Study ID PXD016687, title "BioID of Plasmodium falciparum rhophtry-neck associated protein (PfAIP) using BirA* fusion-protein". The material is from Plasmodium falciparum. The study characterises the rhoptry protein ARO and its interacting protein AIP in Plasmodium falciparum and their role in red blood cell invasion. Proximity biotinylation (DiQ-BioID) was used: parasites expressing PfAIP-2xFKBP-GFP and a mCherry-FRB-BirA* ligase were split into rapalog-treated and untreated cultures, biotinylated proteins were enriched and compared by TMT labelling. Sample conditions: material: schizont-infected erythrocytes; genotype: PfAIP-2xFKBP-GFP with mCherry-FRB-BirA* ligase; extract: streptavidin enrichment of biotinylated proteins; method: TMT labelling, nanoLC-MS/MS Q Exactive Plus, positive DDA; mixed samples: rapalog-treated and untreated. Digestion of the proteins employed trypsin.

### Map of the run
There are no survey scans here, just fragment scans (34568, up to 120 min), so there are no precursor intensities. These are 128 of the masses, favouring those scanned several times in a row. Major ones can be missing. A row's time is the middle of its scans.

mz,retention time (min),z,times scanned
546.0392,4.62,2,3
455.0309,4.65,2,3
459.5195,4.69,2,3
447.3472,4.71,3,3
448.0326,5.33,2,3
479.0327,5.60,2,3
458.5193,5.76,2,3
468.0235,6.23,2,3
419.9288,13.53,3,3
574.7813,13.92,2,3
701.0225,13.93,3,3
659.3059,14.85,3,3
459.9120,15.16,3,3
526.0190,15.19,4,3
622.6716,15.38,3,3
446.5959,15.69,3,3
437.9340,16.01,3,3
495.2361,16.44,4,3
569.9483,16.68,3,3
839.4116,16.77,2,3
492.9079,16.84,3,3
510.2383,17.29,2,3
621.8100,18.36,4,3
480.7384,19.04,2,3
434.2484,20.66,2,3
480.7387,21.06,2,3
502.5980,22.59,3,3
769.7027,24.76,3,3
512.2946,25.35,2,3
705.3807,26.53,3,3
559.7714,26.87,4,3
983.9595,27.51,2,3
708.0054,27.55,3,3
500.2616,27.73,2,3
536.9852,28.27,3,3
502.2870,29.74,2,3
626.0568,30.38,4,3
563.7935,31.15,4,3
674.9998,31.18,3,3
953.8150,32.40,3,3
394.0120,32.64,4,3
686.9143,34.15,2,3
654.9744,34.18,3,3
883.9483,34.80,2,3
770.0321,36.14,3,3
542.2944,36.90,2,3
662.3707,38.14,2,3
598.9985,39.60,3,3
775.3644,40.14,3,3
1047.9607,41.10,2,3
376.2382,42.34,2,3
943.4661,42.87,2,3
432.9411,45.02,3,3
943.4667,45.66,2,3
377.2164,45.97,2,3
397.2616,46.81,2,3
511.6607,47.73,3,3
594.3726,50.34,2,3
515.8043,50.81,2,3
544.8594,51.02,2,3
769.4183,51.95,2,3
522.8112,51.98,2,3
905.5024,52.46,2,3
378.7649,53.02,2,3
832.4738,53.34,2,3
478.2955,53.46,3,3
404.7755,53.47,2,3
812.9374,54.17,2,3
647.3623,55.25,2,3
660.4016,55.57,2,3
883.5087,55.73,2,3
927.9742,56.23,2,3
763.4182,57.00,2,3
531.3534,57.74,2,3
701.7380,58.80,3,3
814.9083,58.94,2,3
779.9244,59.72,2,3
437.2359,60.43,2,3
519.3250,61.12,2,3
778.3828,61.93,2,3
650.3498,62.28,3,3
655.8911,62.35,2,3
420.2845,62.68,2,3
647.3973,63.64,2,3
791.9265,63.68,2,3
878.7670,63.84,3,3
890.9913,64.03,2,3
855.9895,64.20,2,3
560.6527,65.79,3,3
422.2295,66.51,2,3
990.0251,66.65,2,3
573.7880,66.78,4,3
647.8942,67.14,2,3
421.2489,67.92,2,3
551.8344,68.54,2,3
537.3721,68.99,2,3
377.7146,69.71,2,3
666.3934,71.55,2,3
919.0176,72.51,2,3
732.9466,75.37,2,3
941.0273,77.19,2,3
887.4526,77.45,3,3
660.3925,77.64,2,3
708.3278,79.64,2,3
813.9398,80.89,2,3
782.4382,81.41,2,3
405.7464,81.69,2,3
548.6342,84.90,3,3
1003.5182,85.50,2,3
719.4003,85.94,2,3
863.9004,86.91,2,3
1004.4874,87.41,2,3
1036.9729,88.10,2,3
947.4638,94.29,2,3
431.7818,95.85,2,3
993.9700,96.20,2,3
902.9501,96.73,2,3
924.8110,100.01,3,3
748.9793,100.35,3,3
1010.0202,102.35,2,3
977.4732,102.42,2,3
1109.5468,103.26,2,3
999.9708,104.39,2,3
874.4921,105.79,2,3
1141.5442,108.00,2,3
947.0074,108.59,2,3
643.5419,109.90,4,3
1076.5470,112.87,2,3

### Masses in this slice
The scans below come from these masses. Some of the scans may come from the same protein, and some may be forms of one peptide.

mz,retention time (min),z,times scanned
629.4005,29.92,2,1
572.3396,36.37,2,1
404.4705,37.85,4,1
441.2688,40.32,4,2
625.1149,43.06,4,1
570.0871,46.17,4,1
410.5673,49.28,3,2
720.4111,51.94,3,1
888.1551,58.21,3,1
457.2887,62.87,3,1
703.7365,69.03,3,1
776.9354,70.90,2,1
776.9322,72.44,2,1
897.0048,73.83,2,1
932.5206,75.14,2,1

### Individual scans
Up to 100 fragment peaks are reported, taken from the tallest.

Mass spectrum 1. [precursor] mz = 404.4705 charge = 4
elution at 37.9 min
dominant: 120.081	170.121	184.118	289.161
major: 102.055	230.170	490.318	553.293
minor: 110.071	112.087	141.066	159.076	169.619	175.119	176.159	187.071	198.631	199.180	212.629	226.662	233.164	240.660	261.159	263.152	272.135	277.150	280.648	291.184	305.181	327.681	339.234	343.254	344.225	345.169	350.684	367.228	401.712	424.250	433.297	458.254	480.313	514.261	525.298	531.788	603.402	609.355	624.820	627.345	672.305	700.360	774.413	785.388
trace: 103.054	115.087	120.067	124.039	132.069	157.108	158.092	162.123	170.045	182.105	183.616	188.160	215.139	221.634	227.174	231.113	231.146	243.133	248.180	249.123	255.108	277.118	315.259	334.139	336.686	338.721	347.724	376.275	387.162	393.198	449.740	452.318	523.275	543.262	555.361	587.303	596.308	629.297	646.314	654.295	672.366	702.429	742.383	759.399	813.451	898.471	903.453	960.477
Explained peaks: 102.055 is E immonium | 110.071 is H immonium | 112.087 is R-NH3 immonium | 120.081 is F immonium | 157.108 is y1-H2O | 158.092 is y1-NH3 | 159.076 is internal GE-CO | 175.119 is y1 | 184.118 is b1^2 | 187.071 is internal GE | 199.180 is internal LL-CO | 212.629 is b2^2 | 215.139 is internal LE-CO | 227.174 is internal LL | 230.170 is tag ion | 233.164 is internal FL-CO | 243.133 is internal LE | 249.123 is internal EF-CO | 261.159 is internal FL | 272.135 is y2-NH3 | 277.118 is internal EF | 277.150 is b3^2 | 280.648 is y4^2 | 289.161 is y2 | 334.139 is internal GEF | 339.234 is a1 | 345.169 is y5^2 | 350.684 is b4^2 | 367.228 is b1 | 387.162 is y3-NH3 | 393.198 is y6-NH3^2 | 401.712 is y6^2 | 424.250 is b2 | 449.740 is y7-NH3^2 | 458.254 is y7^2 | 514.261 is internal LERD | 523.275 is y8-NH3^2 | 525.298 is a3 | 531.788 is y8^2 | 543.262 is y4-NH3 | 553.293 is b3 | 587.303 is y9-H2O^2 | 596.308 is y9^2 | 624.820 is y10^2 | 672.305 is y5-NH3 | 672.366 is a4 | 700.360 is b4 | 785.388 is y6-NH3 | 813.451 is b5 | 898.471 is y7-NH3
Rank 1: [TMT6plex]-HGEFLLERDNR - confident
From: Erythrocyte-binding antigen-175 (EBA-175, Q05644)

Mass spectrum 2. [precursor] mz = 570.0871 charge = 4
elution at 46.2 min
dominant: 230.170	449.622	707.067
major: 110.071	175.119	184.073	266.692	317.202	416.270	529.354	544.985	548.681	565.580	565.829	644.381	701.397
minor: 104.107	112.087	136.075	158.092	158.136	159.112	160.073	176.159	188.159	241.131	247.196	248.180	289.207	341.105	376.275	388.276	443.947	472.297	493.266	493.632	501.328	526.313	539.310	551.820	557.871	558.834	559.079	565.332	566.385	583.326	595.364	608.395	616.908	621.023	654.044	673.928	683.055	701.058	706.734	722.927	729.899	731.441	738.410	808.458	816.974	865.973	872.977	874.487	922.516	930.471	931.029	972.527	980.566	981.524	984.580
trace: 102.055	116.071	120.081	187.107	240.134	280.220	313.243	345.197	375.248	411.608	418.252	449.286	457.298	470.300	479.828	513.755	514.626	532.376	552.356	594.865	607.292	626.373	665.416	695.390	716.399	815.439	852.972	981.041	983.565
Explained peaks: 102.055 is E immonium | 112.087 is R-NH3 immonium | 158.092 is y1-NH3 | 175.119 is y1 | 230.170 is tag ion | 266.692 is y2^2 | 289.207 is a1 | 317.202 is b1 | 388.276 is a2 | 411.608 is y6^3 | 416.270 is b2 | 449.622 is y7^3 | 501.328 is y4-NH3^2 | 529.354 is b3 | 532.376 is y2 | 544.985 is y10^3 | 557.871 is y5-NH3^2 | 565.332 is precursor-H2O^4 | 565.580 is precursor-NH3^4 | 565.829 is precursor-NH3^4 M+1 | 566.385 is y5^2 | 583.326 is y11^3 | 608.395 is y6-NH3^2 | 616.908 is y6^2 | 621.023 is y12^3 | 626.373 is b4-H2O | 644.381 is b4 | 654.044 is y13^3 | 665.416 is y7-NH3^2 | 673.928 is y7^2 | 701.397 is b5 | 722.927 is y8-NH3^2 | 731.441 is y8^2 | 808.458 is b11^2 | 815.439 is b6 | 816.974 is y10^2 | 865.973 is y11-NH3^2 | 872.977 is b12^2 | 874.487 is y11^2 | 922.516 is y12-NH3^2 | 930.471 is b7 | 931.029 is y12^2 | 980.566 is y13^2
Rank 1: [TMT6plex]-SVLN[Deamidated]GNDNTIK[TMT6plex]EK[TMT6plex]R isolated at M+1 - fairly confident
From: Erythrocyte-binding antigen-175 (EBA-175, Q05644)

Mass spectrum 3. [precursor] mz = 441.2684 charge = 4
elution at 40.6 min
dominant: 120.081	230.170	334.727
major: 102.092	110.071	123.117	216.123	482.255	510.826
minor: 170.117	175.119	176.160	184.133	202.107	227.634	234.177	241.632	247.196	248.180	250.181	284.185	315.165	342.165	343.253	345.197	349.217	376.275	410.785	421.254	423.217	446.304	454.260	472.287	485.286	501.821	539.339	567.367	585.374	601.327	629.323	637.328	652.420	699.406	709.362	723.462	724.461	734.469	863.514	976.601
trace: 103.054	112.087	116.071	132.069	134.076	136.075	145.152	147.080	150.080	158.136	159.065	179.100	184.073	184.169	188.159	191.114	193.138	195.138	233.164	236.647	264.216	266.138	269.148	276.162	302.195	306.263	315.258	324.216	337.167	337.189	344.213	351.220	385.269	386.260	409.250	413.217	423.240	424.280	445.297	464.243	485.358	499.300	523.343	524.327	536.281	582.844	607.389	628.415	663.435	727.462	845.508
Explained peaks: 110.071 is H immonium | 120.081 is F immonium | 230.170 is tag ion | 241.632 is b2^2 | 284.185 is y6^4 | 315.165 is b3^2 | 345.197 is b1 | 376.275 is y1 | 410.785 is y3^2 | 446.304 is y4^2 | 454.260 is a2 | 464.243 is b2-H2O | 482.255 is b2 | 501.821 is y5-H2O^2 | 510.826 is y5^2 | 567.367 is y6^2 | 601.327 is a3 | 629.323 is b3
Rank 1: [TMT6plex]-DHFIEASK[TMT6plex]K[TMT6plex] - fairly confident
From: Erythrocyte-binding antigen-175 (EBA-175, Q05644)

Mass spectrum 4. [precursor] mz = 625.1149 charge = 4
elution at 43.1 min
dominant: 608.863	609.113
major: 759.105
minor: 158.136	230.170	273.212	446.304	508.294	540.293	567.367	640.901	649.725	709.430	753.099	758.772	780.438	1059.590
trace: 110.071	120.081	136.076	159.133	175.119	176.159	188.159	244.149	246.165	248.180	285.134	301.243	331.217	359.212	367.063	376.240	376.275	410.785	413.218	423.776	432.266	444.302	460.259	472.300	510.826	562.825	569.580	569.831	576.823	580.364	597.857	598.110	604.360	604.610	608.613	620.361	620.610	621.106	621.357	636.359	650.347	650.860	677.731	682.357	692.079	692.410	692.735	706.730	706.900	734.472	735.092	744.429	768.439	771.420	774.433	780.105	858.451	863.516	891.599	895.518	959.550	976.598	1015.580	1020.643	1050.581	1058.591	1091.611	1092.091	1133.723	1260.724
Explained peaks: 110.071 is H immonium | 120.081 is F immonium | 230.170 is tag ion | 331.217 is a1 | 359.212 is b1 | 376.275 is y1 | 410.785 is y3^2 | 432.266 is a2 | 446.304 is y4^2 | 460.259 is b2 | 510.826 is y5^2 | 540.293 is b5^2 | 567.367 is y6^2 | 608.863 is precursor-CH4SO^4 | 609.113 is precursor-CH4SO^4 M+1 | 620.361 is precursor-H2O^4 | 620.610 is precursor-NH3^4 | 640.901 is y7^2 | 682.357 is b7^2 | 709.430 is y8^2 | 891.599 is y4 | 1015.580 is b5-CH4SO | 1020.643 is y5 | 1133.723 is y6
Rank 1: [TMT6plex]-ETM[Oxidation]K[TMT6plex]DHFIEASK[TMT6plex]K[TMT6plex] isolated at M+1 - fairly confident
From: Erythrocyte-binding antigen-175 (EBA-175, Q05644)

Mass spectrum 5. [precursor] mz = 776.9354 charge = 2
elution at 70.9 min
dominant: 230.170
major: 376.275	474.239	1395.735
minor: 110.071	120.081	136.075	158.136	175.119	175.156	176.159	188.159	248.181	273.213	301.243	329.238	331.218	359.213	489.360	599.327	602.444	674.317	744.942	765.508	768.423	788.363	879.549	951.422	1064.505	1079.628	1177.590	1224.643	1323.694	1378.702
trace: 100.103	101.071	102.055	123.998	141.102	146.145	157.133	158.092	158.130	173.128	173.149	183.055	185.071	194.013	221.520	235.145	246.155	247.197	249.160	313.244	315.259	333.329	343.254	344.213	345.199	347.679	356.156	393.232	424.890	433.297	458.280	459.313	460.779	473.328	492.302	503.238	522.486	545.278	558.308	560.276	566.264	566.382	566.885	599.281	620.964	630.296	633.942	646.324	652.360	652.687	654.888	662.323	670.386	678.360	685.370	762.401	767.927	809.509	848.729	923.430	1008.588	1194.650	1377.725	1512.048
Explained peaks: 102.055 is E immonium | 136.075 is Y immonium | 230.170 is tag ion | 331.218 is a1 | 359.213 is b1 | 376.275 is y1 | 474.239 is b2 | 489.360 is y2 | 545.278 is b3 | 602.444 is y3 | 646.324 is a4 | 674.317 is b4 | 765.508 is y4 | 767.927 is precursor-H2O^2 | 768.423 is precursor-NH3^2 | 788.363 is b5 | 879.549 is y5 | 923.430 is a6 | 951.422 is b6 | 1008.588 is y6 | 1064.505 is b7 | 1079.628 is y7 | 1177.590 is b8 | 1194.650 is y8
Rank 1: [TMT6plex]-EN[Deamidated]AENYLIK[TMT6plex] - confident
From: Erythrocyte-binding antigen-175 (EBA-175, Q05644)

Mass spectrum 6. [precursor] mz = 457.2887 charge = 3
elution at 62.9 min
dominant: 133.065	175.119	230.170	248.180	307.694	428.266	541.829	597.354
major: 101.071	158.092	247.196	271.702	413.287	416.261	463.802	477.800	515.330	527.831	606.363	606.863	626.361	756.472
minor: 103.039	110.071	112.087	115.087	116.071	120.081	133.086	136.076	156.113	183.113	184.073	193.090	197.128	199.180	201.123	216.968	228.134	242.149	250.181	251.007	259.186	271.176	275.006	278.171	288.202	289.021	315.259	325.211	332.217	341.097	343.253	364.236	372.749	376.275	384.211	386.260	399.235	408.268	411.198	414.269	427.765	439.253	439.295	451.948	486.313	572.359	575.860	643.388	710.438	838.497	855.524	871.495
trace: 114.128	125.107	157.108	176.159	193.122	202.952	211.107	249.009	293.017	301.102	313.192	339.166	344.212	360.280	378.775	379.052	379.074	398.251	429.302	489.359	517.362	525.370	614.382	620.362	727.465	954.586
Explained peaks: 101.071 is Q immonium | 112.087 is R-NH3 immonium | 157.108 is y1-H2O | 158.092 is y1-NH3 | 175.119 is y1 | 228.134 is internal QV | 230.170 is tag ion | 242.149 is internal LQ | 250.181 is b2^2 | 271.176 is y2-NH3 | 288.202 is y2 | 307.694 is b3^2 | 315.259 is a1 | 343.253 is b1 | 364.236 is b4^2 | 398.251 is y3-H2O | 399.235 is y3-NH3 | 416.261 is y3 | 428.266 is b5^2 | 477.800 is b6^2 | 515.330 is y4 | 541.829 is b7^2 | 597.354 is b3-NH3 | 614.382 is b3 | 626.361 is y5-NH3 | 643.388 is y5 | 710.438 is b4-NH3 | 727.465 is b4 | 756.472 is y6 | 838.497 is b5-NH3 | 855.524 is b5 | 871.495 is y7 | 954.586 is b6
Rank 1: [TMT6plex]-IRDLQVQLR - confident
From: Uncharacterized protein Dd2-3.5 (Dd2-3.5, Q8MPL1)

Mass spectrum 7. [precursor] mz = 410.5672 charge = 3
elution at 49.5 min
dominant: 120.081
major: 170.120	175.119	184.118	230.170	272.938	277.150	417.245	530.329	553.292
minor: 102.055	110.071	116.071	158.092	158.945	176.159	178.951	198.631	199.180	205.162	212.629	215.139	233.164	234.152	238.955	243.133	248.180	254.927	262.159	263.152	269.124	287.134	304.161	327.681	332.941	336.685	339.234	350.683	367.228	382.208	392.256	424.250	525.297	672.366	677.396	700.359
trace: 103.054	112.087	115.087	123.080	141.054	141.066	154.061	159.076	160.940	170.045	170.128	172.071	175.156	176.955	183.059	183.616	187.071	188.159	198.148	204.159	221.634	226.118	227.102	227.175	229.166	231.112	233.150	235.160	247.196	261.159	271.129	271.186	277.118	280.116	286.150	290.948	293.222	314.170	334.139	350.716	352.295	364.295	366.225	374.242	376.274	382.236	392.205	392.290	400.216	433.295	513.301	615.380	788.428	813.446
Against scan 1, this peptide measures about 385.17 Da lighter. Recurring here: that scan's b2, b2^2, b3, b3^2, b4, b4^2, b5 and y1.
Explained peaks: 102.055 is E immonium | 110.071 is H immonium | 112.087 is R-NH3 immonium | 120.081 is F immonium | 158.092 is y1-NH3 | 159.076 is internal GE-CO | 175.119 is y1 | 184.118 is b1^2 | 187.071 is internal GE | 199.180 is internal LL-CO | 212.629 is b2^2 | 215.139 is internal LE-CO | 227.175 is internal LL | 230.170 is tag ion | 233.164 is internal FL-CO | 243.133 is internal LE | 261.159 is internal FL | 277.118 is internal EF | 277.150 is b3^2 | 286.150 is y2-H2O | 287.134 is y2-NH3 | 304.161 is y2 | 334.139 is internal GEF | 339.234 is a1 | 350.683 is b4^2 | 367.228 is b1 | 374.242 is internal FLL | 400.216 is y3-NH3 | 417.245 is y3 | 424.250 is b2 | 513.301 is y4-NH3 | 525.297 is a3 | 530.329 is y4 | 553.292 is b3 | 672.366 is a4 | 677.396 is y5 | 700.359 is b4 | 788.428 is y6-H2O | 813.446 is b5
Rank 1: [TMT6plex]-HGEFLLER - confident
From: Erythrocyte-binding antigen-175 (EBA-175, Q05644)

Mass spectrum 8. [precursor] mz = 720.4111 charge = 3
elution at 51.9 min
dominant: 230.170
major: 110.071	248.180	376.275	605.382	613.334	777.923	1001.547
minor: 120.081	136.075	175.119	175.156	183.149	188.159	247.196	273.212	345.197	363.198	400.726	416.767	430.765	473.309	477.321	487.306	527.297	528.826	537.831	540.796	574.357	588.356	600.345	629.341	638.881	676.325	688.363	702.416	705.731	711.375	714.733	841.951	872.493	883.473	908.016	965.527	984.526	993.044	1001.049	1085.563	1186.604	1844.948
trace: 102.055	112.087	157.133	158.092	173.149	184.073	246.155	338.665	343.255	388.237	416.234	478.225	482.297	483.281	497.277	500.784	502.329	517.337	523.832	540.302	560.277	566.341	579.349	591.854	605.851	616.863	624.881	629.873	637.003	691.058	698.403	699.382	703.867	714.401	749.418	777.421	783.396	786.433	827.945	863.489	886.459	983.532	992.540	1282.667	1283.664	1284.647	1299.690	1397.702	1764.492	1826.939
Explained peaks: 136.075 is Y immonium | 230.170 is tag ion | 345.197 is b1 | 376.275 is y1 | 388.237 is a2 | 416.234 is b2 | 430.765 is b4^2 | 477.321 is y2 | 487.306 is b5^2 | 528.826 is b6-H2O^2 | 537.831 is b6^2 | 579.349 is b7-H2O^2 | 588.356 is b7^2 | 605.382 is y3 | 629.873 is b8-H2O^2 | 638.881 is b8^2 | 714.401 is precursor-H2O^3 | 714.733 is precursor-NH3^3 | 777.923 is b10^2 | 841.951 is b11^2 | 863.489 is y11-H2O^2 | 872.493 is y11^2 | 883.473 is y5 | 908.016 is y12^2 | 984.526 is y6 | 1085.563 is y7 | 1186.604 is y8 | 1282.667 is y9-NH3 | 1283.664 is y9-NH3 M+1 | 1299.690 is y9
Rank 1: [TMT6plex]-DASK[TMT6plex]LTTTYDQTK[TMT6plex] - confident
From: Uncharacterized protein Dd2-3.5 (Dd2-3.5, Q8MPL1)

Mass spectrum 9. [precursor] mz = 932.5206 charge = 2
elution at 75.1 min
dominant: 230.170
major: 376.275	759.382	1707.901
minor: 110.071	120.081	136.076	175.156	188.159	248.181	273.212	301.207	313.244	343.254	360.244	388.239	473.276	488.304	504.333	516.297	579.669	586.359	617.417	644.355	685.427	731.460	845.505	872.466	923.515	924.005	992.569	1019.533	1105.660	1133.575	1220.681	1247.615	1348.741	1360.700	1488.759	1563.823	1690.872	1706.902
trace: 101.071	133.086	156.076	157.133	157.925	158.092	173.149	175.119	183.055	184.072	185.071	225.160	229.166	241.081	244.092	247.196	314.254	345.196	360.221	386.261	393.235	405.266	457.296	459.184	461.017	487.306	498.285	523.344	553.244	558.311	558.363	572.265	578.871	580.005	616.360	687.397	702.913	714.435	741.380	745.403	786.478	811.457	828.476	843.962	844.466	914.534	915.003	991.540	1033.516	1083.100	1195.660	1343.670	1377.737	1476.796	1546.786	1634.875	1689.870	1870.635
Explained peaks: 101.071 is Q immonium | 120.081 is F immonium | 230.170 is tag ion | 244.092 is internal QD | 273.212 is a1 | 301.207 is b1 | 360.244 is a2 | 376.275 is y1 | 388.239 is b2 | 459.184 is internal SQQD | 487.306 is y2-NH3 | 488.304 is a3 | 498.285 is b3-H2O | 504.333 is y2 | 516.297 is b3 | 616.360 is a4 | 617.417 is y3 | 644.355 is b4 | 714.435 is y4-NH3 | 731.460 is y4 | 759.382 is b5 | 828.476 is y5-NH3 | 844.466 is a6 | 845.505 is y5 | 872.466 is b6 | 923.515 is precursor-H2O^2 | 924.005 is precursor-NH3^2 | 991.540 is a7 | 992.569 is y6 | 1019.533 is b7 | 1105.660 is y7 | 1133.575 is b8 | 1220.681 is y8 | 1247.615 is b9 | 1343.670 is b10-NH3 | 1348.741 is y9 | 1360.700 is b10 | 1476.796 is y10 | 1488.759 is b11 | 1563.823 is y11
Rank 1: [TMT6plex]-ASQQDIFNNLQK[TMT6plex] - confident
From: CST complex subunit STN1 (PF3D7_1132300, Q8II42)

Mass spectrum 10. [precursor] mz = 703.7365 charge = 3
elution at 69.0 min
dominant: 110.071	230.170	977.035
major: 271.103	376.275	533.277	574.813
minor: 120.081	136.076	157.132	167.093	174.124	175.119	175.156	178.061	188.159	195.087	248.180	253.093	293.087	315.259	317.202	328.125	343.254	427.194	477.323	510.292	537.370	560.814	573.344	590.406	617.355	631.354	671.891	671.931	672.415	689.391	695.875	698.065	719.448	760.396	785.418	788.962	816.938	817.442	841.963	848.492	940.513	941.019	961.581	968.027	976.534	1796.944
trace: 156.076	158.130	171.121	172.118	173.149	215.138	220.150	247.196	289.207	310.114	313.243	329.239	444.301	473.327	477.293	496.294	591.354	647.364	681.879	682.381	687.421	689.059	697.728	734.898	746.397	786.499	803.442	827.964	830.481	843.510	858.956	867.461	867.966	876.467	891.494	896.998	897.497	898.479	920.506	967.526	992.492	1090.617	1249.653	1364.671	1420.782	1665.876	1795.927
Explained peaks: 230.170 is tag ion | 289.207 is a1 | 317.202 is b1 | 376.275 is y1 | 477.323 is y2 | 510.292 is b5^2 | 533.277 is b3 | 574.813 is b6^2 | 590.406 is y3 | 631.354 is b7^2 | 695.875 is b8^2 | 697.728 is precursor-H2O^3 | 719.448 is y4 | 760.396 is b9^2 | 788.962 is y9^2 | 816.938 is b10^2 | 817.442 is b10^2 M+1 | 830.481 is y5-H2O | 848.492 is y5 | 858.956 is b11-NH3^2 | 867.461 is b11^2 | 867.966 is b11^2 M+1 | 896.998 is y11^2 | 897.497 is y11^2 M+1 | 961.581 is y6 | 1090.617 is y7
Rank 1: [TMT6plex]-STDK[TMT6plex]EEIEELTK[TMT6plex] - confident
From: CST complex subunit STN1 (PF3D7_1132300, Q8II42)

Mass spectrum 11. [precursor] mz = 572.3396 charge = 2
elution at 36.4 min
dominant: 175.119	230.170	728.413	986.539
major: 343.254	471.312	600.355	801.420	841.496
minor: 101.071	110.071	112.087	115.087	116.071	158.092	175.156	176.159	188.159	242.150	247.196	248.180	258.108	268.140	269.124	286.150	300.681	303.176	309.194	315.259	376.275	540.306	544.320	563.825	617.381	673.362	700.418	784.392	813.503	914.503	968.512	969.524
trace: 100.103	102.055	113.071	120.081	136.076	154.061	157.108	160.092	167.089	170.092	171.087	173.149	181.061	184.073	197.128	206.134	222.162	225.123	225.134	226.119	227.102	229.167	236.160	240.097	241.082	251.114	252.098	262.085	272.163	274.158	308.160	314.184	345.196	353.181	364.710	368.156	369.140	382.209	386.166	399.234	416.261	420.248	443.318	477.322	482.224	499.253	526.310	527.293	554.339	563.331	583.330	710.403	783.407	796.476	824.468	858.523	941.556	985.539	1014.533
Explained peaks: 101.071 is Q immonium | 102.055 is E immonium | 112.087 is R-NH3 immonium | 157.108 is y1-H2O | 158.092 is y1-NH3 | 175.119 is y1 | 230.170 is tag ion | 240.097 is internal QE-H2O | 242.150 is internal QL | 258.108 is internal QE | 286.150 is y2-NH3 | 303.176 is y2 | 315.259 is a1 | 343.254 is b1 | 368.156 is internal QEQ-H2O | 386.166 is internal QEQ | 399.234 is y3-NH3 | 416.261 is y3 | 443.318 is a2 | 471.312 is b2 | 499.253 is internal QEQL | 526.310 is y4-H2O | 527.293 is y4-NH3 | 544.320 is y4 | 563.331 is precursor-H2O^2 | 563.825 is precursor-NH3^2 | 583.330 is b3-NH3 | 600.355 is b3 | 673.362 is y5 | 700.418 is a4 | 710.403 is b4-H2O | 728.413 is b4 | 783.407 is y6-H2O | 784.392 is y6-NH3 | 801.420 is y6 | 813.503 is a5 | 824.468 is b5-NH3 | 841.496 is b5
Rank 1: [TMT6plex]-LQEQLQR - confident
From: Uncharacterized protein Dd2-3.5 (Dd2-3.5, Q8MPL1)

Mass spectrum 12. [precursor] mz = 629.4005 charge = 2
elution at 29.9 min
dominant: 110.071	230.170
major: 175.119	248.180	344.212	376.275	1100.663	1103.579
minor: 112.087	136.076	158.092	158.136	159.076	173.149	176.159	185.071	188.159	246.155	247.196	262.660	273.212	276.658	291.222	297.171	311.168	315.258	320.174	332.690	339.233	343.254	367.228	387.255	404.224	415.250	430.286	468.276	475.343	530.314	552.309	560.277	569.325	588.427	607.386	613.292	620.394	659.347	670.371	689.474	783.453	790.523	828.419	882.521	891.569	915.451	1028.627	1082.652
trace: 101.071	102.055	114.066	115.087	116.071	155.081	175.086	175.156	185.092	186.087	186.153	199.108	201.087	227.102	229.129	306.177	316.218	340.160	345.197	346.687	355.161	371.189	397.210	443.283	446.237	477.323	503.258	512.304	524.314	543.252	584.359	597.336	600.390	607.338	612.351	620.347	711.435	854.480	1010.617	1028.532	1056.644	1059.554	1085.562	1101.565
Explained peaks: 110.071 is H immonium | 230.170 is tag ion | 339.233 is a1 | 367.228 is b1 | 376.275 is y1 | 387.255 is y5-NH3^2 | 468.276 is b2 | 475.343 is y2 | 569.325 is b3 | 588.427 is y3 | 620.394 is precursor-H2O^2 | 670.371 is b4 | 689.474 is y4 | 783.453 is b5 | 790.523 is y5 | 882.521 is b6 | 891.569 is y6
Rank 1: [TMT6plex]-HTTTLVK[TMT6plex] - fairly confident
From: Erythrocyte-binding antigen-175 (EBA-175, Q05644)

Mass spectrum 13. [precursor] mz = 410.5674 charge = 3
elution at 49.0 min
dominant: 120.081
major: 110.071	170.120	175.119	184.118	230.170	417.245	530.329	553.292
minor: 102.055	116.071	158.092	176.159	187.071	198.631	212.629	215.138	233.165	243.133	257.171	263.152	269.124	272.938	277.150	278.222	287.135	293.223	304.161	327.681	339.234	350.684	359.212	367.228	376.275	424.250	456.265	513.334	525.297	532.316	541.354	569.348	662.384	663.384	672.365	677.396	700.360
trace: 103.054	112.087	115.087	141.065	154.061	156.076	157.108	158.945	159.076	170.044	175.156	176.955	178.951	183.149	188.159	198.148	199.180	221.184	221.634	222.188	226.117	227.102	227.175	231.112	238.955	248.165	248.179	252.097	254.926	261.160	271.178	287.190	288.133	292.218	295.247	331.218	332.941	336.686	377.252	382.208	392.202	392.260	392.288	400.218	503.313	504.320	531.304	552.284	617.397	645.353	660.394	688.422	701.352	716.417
The same precursor as scan 7. Recurring here: scan 7's b3^2, b4, b4^2, y1, y2, y3, y4 and y5.
Explained peaks: 102.055 is E immonium | 110.071 is H immonium | 112.087 is R-NH3 immonium | 120.081 is F immonium | 157.108 is y1-H2O | 158.092 is y1-NH3 | 159.076 is internal GE-CO | 175.119 is y1 | 184.118 is b1^2 | 187.071 is internal GE | 199.180 is internal LL-CO | 212.629 is b2^2 | 215.138 is internal LE-CO | 227.175 is internal LL | 230.170 is tag ion | 233.165 is internal FL-CO | 243.133 is internal LE | 261.160 is internal FL | 277.150 is b3^2 | 287.135 is y2-NH3 | 304.161 is y2 | 339.234 is a1 | 350.684 is b4^2 | 367.228 is b1 | 400.218 is y3-NH3 | 417.245 is y3 | 424.250 is b2 | 525.297 is a3 | 530.329 is y4 | 553.292 is b3 | 672.365 is a4 | 677.396 is y5 | 700.360 is b4
Rank 1: [TMT6plex]-HGEFLLER - confident
From: Erythrocyte-binding antigen-175 (EBA-175, Q05644)

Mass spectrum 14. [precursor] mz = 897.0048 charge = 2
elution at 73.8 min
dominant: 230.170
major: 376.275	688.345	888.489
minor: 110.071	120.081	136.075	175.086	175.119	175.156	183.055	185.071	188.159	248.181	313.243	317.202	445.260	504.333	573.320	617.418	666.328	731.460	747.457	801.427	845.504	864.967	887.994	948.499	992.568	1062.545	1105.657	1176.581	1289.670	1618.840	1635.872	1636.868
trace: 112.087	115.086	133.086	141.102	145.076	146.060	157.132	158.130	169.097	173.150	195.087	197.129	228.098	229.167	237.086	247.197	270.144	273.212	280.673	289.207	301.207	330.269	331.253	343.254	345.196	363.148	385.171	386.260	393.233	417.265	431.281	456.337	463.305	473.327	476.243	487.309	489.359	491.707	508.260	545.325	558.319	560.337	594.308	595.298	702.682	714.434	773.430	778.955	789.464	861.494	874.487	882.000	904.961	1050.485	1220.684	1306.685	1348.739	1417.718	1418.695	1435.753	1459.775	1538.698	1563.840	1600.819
Relative to scan 9, this peptide measures about 71.03 Da lighter. The peaks in common include that scan's y2, y3, y4, y5, y6, y7, y8 and y9. Shifted by that mass: that scan's b2 to 317.202 (b1 here), b3 to 445.260 (b2 here), b4 to 573.320 (b3 here), b5 to 688.345 (b4 here), b6 to 801.427 (b5 here).
Explained peaks: 120.081 is F immonium | 230.170 is tag ion | 289.207 is a1 | 317.202 is b1 | 376.275 is y1 | 417.265 is a2 | 445.260 is b2 | 487.309 is y2-NH3 | 504.333 is y2 | 545.325 is a3 | 573.320 is b3 | 617.418 is y3 | 688.345 is b4 | 714.434 is y4-NH3 | 731.460 is y4 | 773.430 is a5 | 801.427 is b5 | 845.504 is y5 | 887.994 is precursor-H2O^2 | 888.489 is precursor-NH3^2 | 948.499 is b6 | 992.568 is y6 | 1062.545 is b7 | 1105.657 is y7 | 1176.581 is b8 | 1220.684 is y8 | 1289.670 is b9 | 1348.739 is y9 | 1417.718 is b10 | 1459.775 is y10-NH3
Rank 1: [TMT6plex]-SQQDIFNNLQK[TMT6plex] - confident
From: CST complex subunit STN1 (PF3D7_1132300, Q8II42)

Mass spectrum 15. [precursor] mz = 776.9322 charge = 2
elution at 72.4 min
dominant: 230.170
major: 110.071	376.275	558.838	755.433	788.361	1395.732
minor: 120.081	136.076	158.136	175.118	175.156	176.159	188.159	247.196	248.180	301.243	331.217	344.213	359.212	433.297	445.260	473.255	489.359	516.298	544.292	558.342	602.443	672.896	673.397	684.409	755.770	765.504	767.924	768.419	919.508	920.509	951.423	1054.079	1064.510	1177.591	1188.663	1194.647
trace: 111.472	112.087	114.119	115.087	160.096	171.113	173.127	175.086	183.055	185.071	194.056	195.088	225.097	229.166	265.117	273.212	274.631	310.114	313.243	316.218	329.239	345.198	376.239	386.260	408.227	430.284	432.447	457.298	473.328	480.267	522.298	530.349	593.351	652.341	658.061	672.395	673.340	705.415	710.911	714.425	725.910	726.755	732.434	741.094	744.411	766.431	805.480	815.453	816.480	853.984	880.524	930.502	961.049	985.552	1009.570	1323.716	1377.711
The same precursor as scan 5, but 2 min later. A modification may sit on another residue here, which would move the fragments between the two sites. Recurring here: that scan's b6, b7, b8, y1, y2, y3, y4 and y8.
Explained peaks: 136.076 is Y immonium | 230.170 is tag ion | 331.217 is a1 | 359.212 is b1 | 376.275 is y1 | 445.260 is a2 | 473.255 is b2 | 489.359 is y2 | 516.298 is a3 | 544.292 is b3 | 602.443 is y3 | 673.340 is b4 | 765.504 is y4 | 767.924 is precursor-H2O^2 | 768.419 is precursor-NH3^2 | 788.361 is b5 | 951.423 is b6 | 1009.570 is y6 | 1064.510 is b7 | 1177.591 is b8 | 1194.647 is y8
Rank 1: [TMT6plex]-ENAEN[Deamidated]YLIK[TMT6plex] - confident
From: Erythrocyte-binding antigen-175 (EBA-175, Q05644)

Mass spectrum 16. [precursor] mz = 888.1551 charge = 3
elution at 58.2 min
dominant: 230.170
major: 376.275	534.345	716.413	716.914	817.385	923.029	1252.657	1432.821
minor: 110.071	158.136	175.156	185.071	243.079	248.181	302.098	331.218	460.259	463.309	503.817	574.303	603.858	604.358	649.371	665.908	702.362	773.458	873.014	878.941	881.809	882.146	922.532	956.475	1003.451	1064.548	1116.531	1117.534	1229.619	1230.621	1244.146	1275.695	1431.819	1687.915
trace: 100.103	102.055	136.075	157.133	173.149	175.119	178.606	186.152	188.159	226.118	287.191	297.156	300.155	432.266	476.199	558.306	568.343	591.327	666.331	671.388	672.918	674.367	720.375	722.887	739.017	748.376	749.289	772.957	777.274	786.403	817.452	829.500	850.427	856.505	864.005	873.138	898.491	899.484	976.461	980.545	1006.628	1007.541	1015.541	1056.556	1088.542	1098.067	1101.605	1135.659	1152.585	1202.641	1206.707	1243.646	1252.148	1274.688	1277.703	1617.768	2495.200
Explained peaks: 102.055 is E immonium | 230.170 is tag ion | 297.156 is internal PQA | 300.155 is internal GEL | 302.098 is internal N[Deamidated]GE | 331.218 is b1 | 376.275 is y1 | 432.266 is a2 | 460.259 is b2 | 463.309 is y2 | 503.817 is y5^2 | 534.345 is y3 | 568.343 is y6^2 | 574.303 is b3 | 603.858 is y7^2 | 604.358 is y7^2 M+1 | 649.371 is y4 | 674.367 is a4 | 702.362 is b4 | 716.413 is y9^2 | 716.914 is y9^2 M+1 | 772.957 is y10^2 | 773.458 is y10^2 M+1 | 817.385 is b5 | 829.500 is y11^2 | 881.809 is precursor-NH3^3 | 882.146 is precursor-NH3^3 M+1 | 922.532 is y13^2 | 923.029 is y13^2 M+1 | 1003.451 is b7 | 1006.628 is y5 | 1088.542 is a8 | 1116.531 is b8 | 1117.534 is b8 M+1 | 1206.707 is y7 | 1229.619 is b9 | 1230.621 is b9 M+1 | 1431.819 is y9 | 1432.821 is y9 M+1
Rank 1: [TMT6plex]-TENQN[Deamidated]GELLPQAEK[TMT6plex]DASK[TMT6plex] isolated at M+2 - fairly confident
From: Uncharacterized protein Dd2-3.5 (Dd2-3.5, Q8MPL1)

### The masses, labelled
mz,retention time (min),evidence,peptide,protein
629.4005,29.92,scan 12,[TMT6plex]-HTTTLVK[TMT6plex],EBA-175
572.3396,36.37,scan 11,[TMT6plex]-LQEQLQR,Dd2-3.5
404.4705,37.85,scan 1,[TMT6plex]-HGEFLLERDNR,EBA-175
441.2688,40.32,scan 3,[TMT6plex]-DHFIEASK[TMT6plex]K[TMT6plex],EBA-175
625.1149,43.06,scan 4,[TMT6plex]-ETM[Oxidation]K[TMT6plex]DHFIEASK[TMT6plex]K[TMT6plex] isolated at M+1,EBA-175
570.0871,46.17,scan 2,[TMT6plex]-SVLN[Deamidated]GNDNTIK[TMT6plex]EK[TMT6plex]R isolated at M+1,EBA-175
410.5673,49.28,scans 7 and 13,[TMT6plex]-HGEFLLER,EBA-175
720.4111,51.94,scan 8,[TMT6plex]-DASK[TMT6plex]LTTTYDQTK[TMT6plex],Dd2-3.5
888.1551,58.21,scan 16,[TMT6plex]-TENQN[Deamidated]GELLPQAEK[TMT6plex]DASK[TMT6plex] isolated at M+2,Dd2-3.5
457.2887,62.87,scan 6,[TMT6plex]-IRDLQVQLR,Dd2-3.5
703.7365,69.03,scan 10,[TMT6plex]-STDK[TMT6plex]EEIEELTK[TMT6plex],CST complex subunit STN1 (Q8II42)
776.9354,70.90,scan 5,[TMT6plex]-EN[Deamidated]AENYLIK[TMT6plex],EBA-175
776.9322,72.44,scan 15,[TMT6plex]-ENAEN[Deamidated]YLIK[TMT6plex],EBA-175
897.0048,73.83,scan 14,[TMT6plex]-SQQDIFNNLQK[TMT6plex],CST complex subunit STN1 (Q8II42)
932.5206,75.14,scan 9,[TMT6plex]-ASQQDIFNNLQK[TMT6plex],CST complex subunit STN1 (Q8II42)

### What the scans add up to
- Scans 1, 2, 3, 4, 5, 7, 12, 13 and 15: 7 peptides of Erythrocyte-binding antigen-175 (EBA-175, Q05644). These scans cover residues 202-214, 328-338, 392-400 and 429-449 of its 1421 residues.
- Scans 6, 8, 11 and 16: 4 peptides of Uncharacterized protein Dd2-3.5 (Dd2-3.5, Q8MPL1). These scans cover residues 126-132, 181-189, 278-290 and 325-342 of its 532 residues.
- Scans 9, 10 and 14: 3 peptides of CST complex subunit STN1 (PF3D7_1132300, Q8II42). These scans cover residues 19-30 and 232-243 of its 273 residues.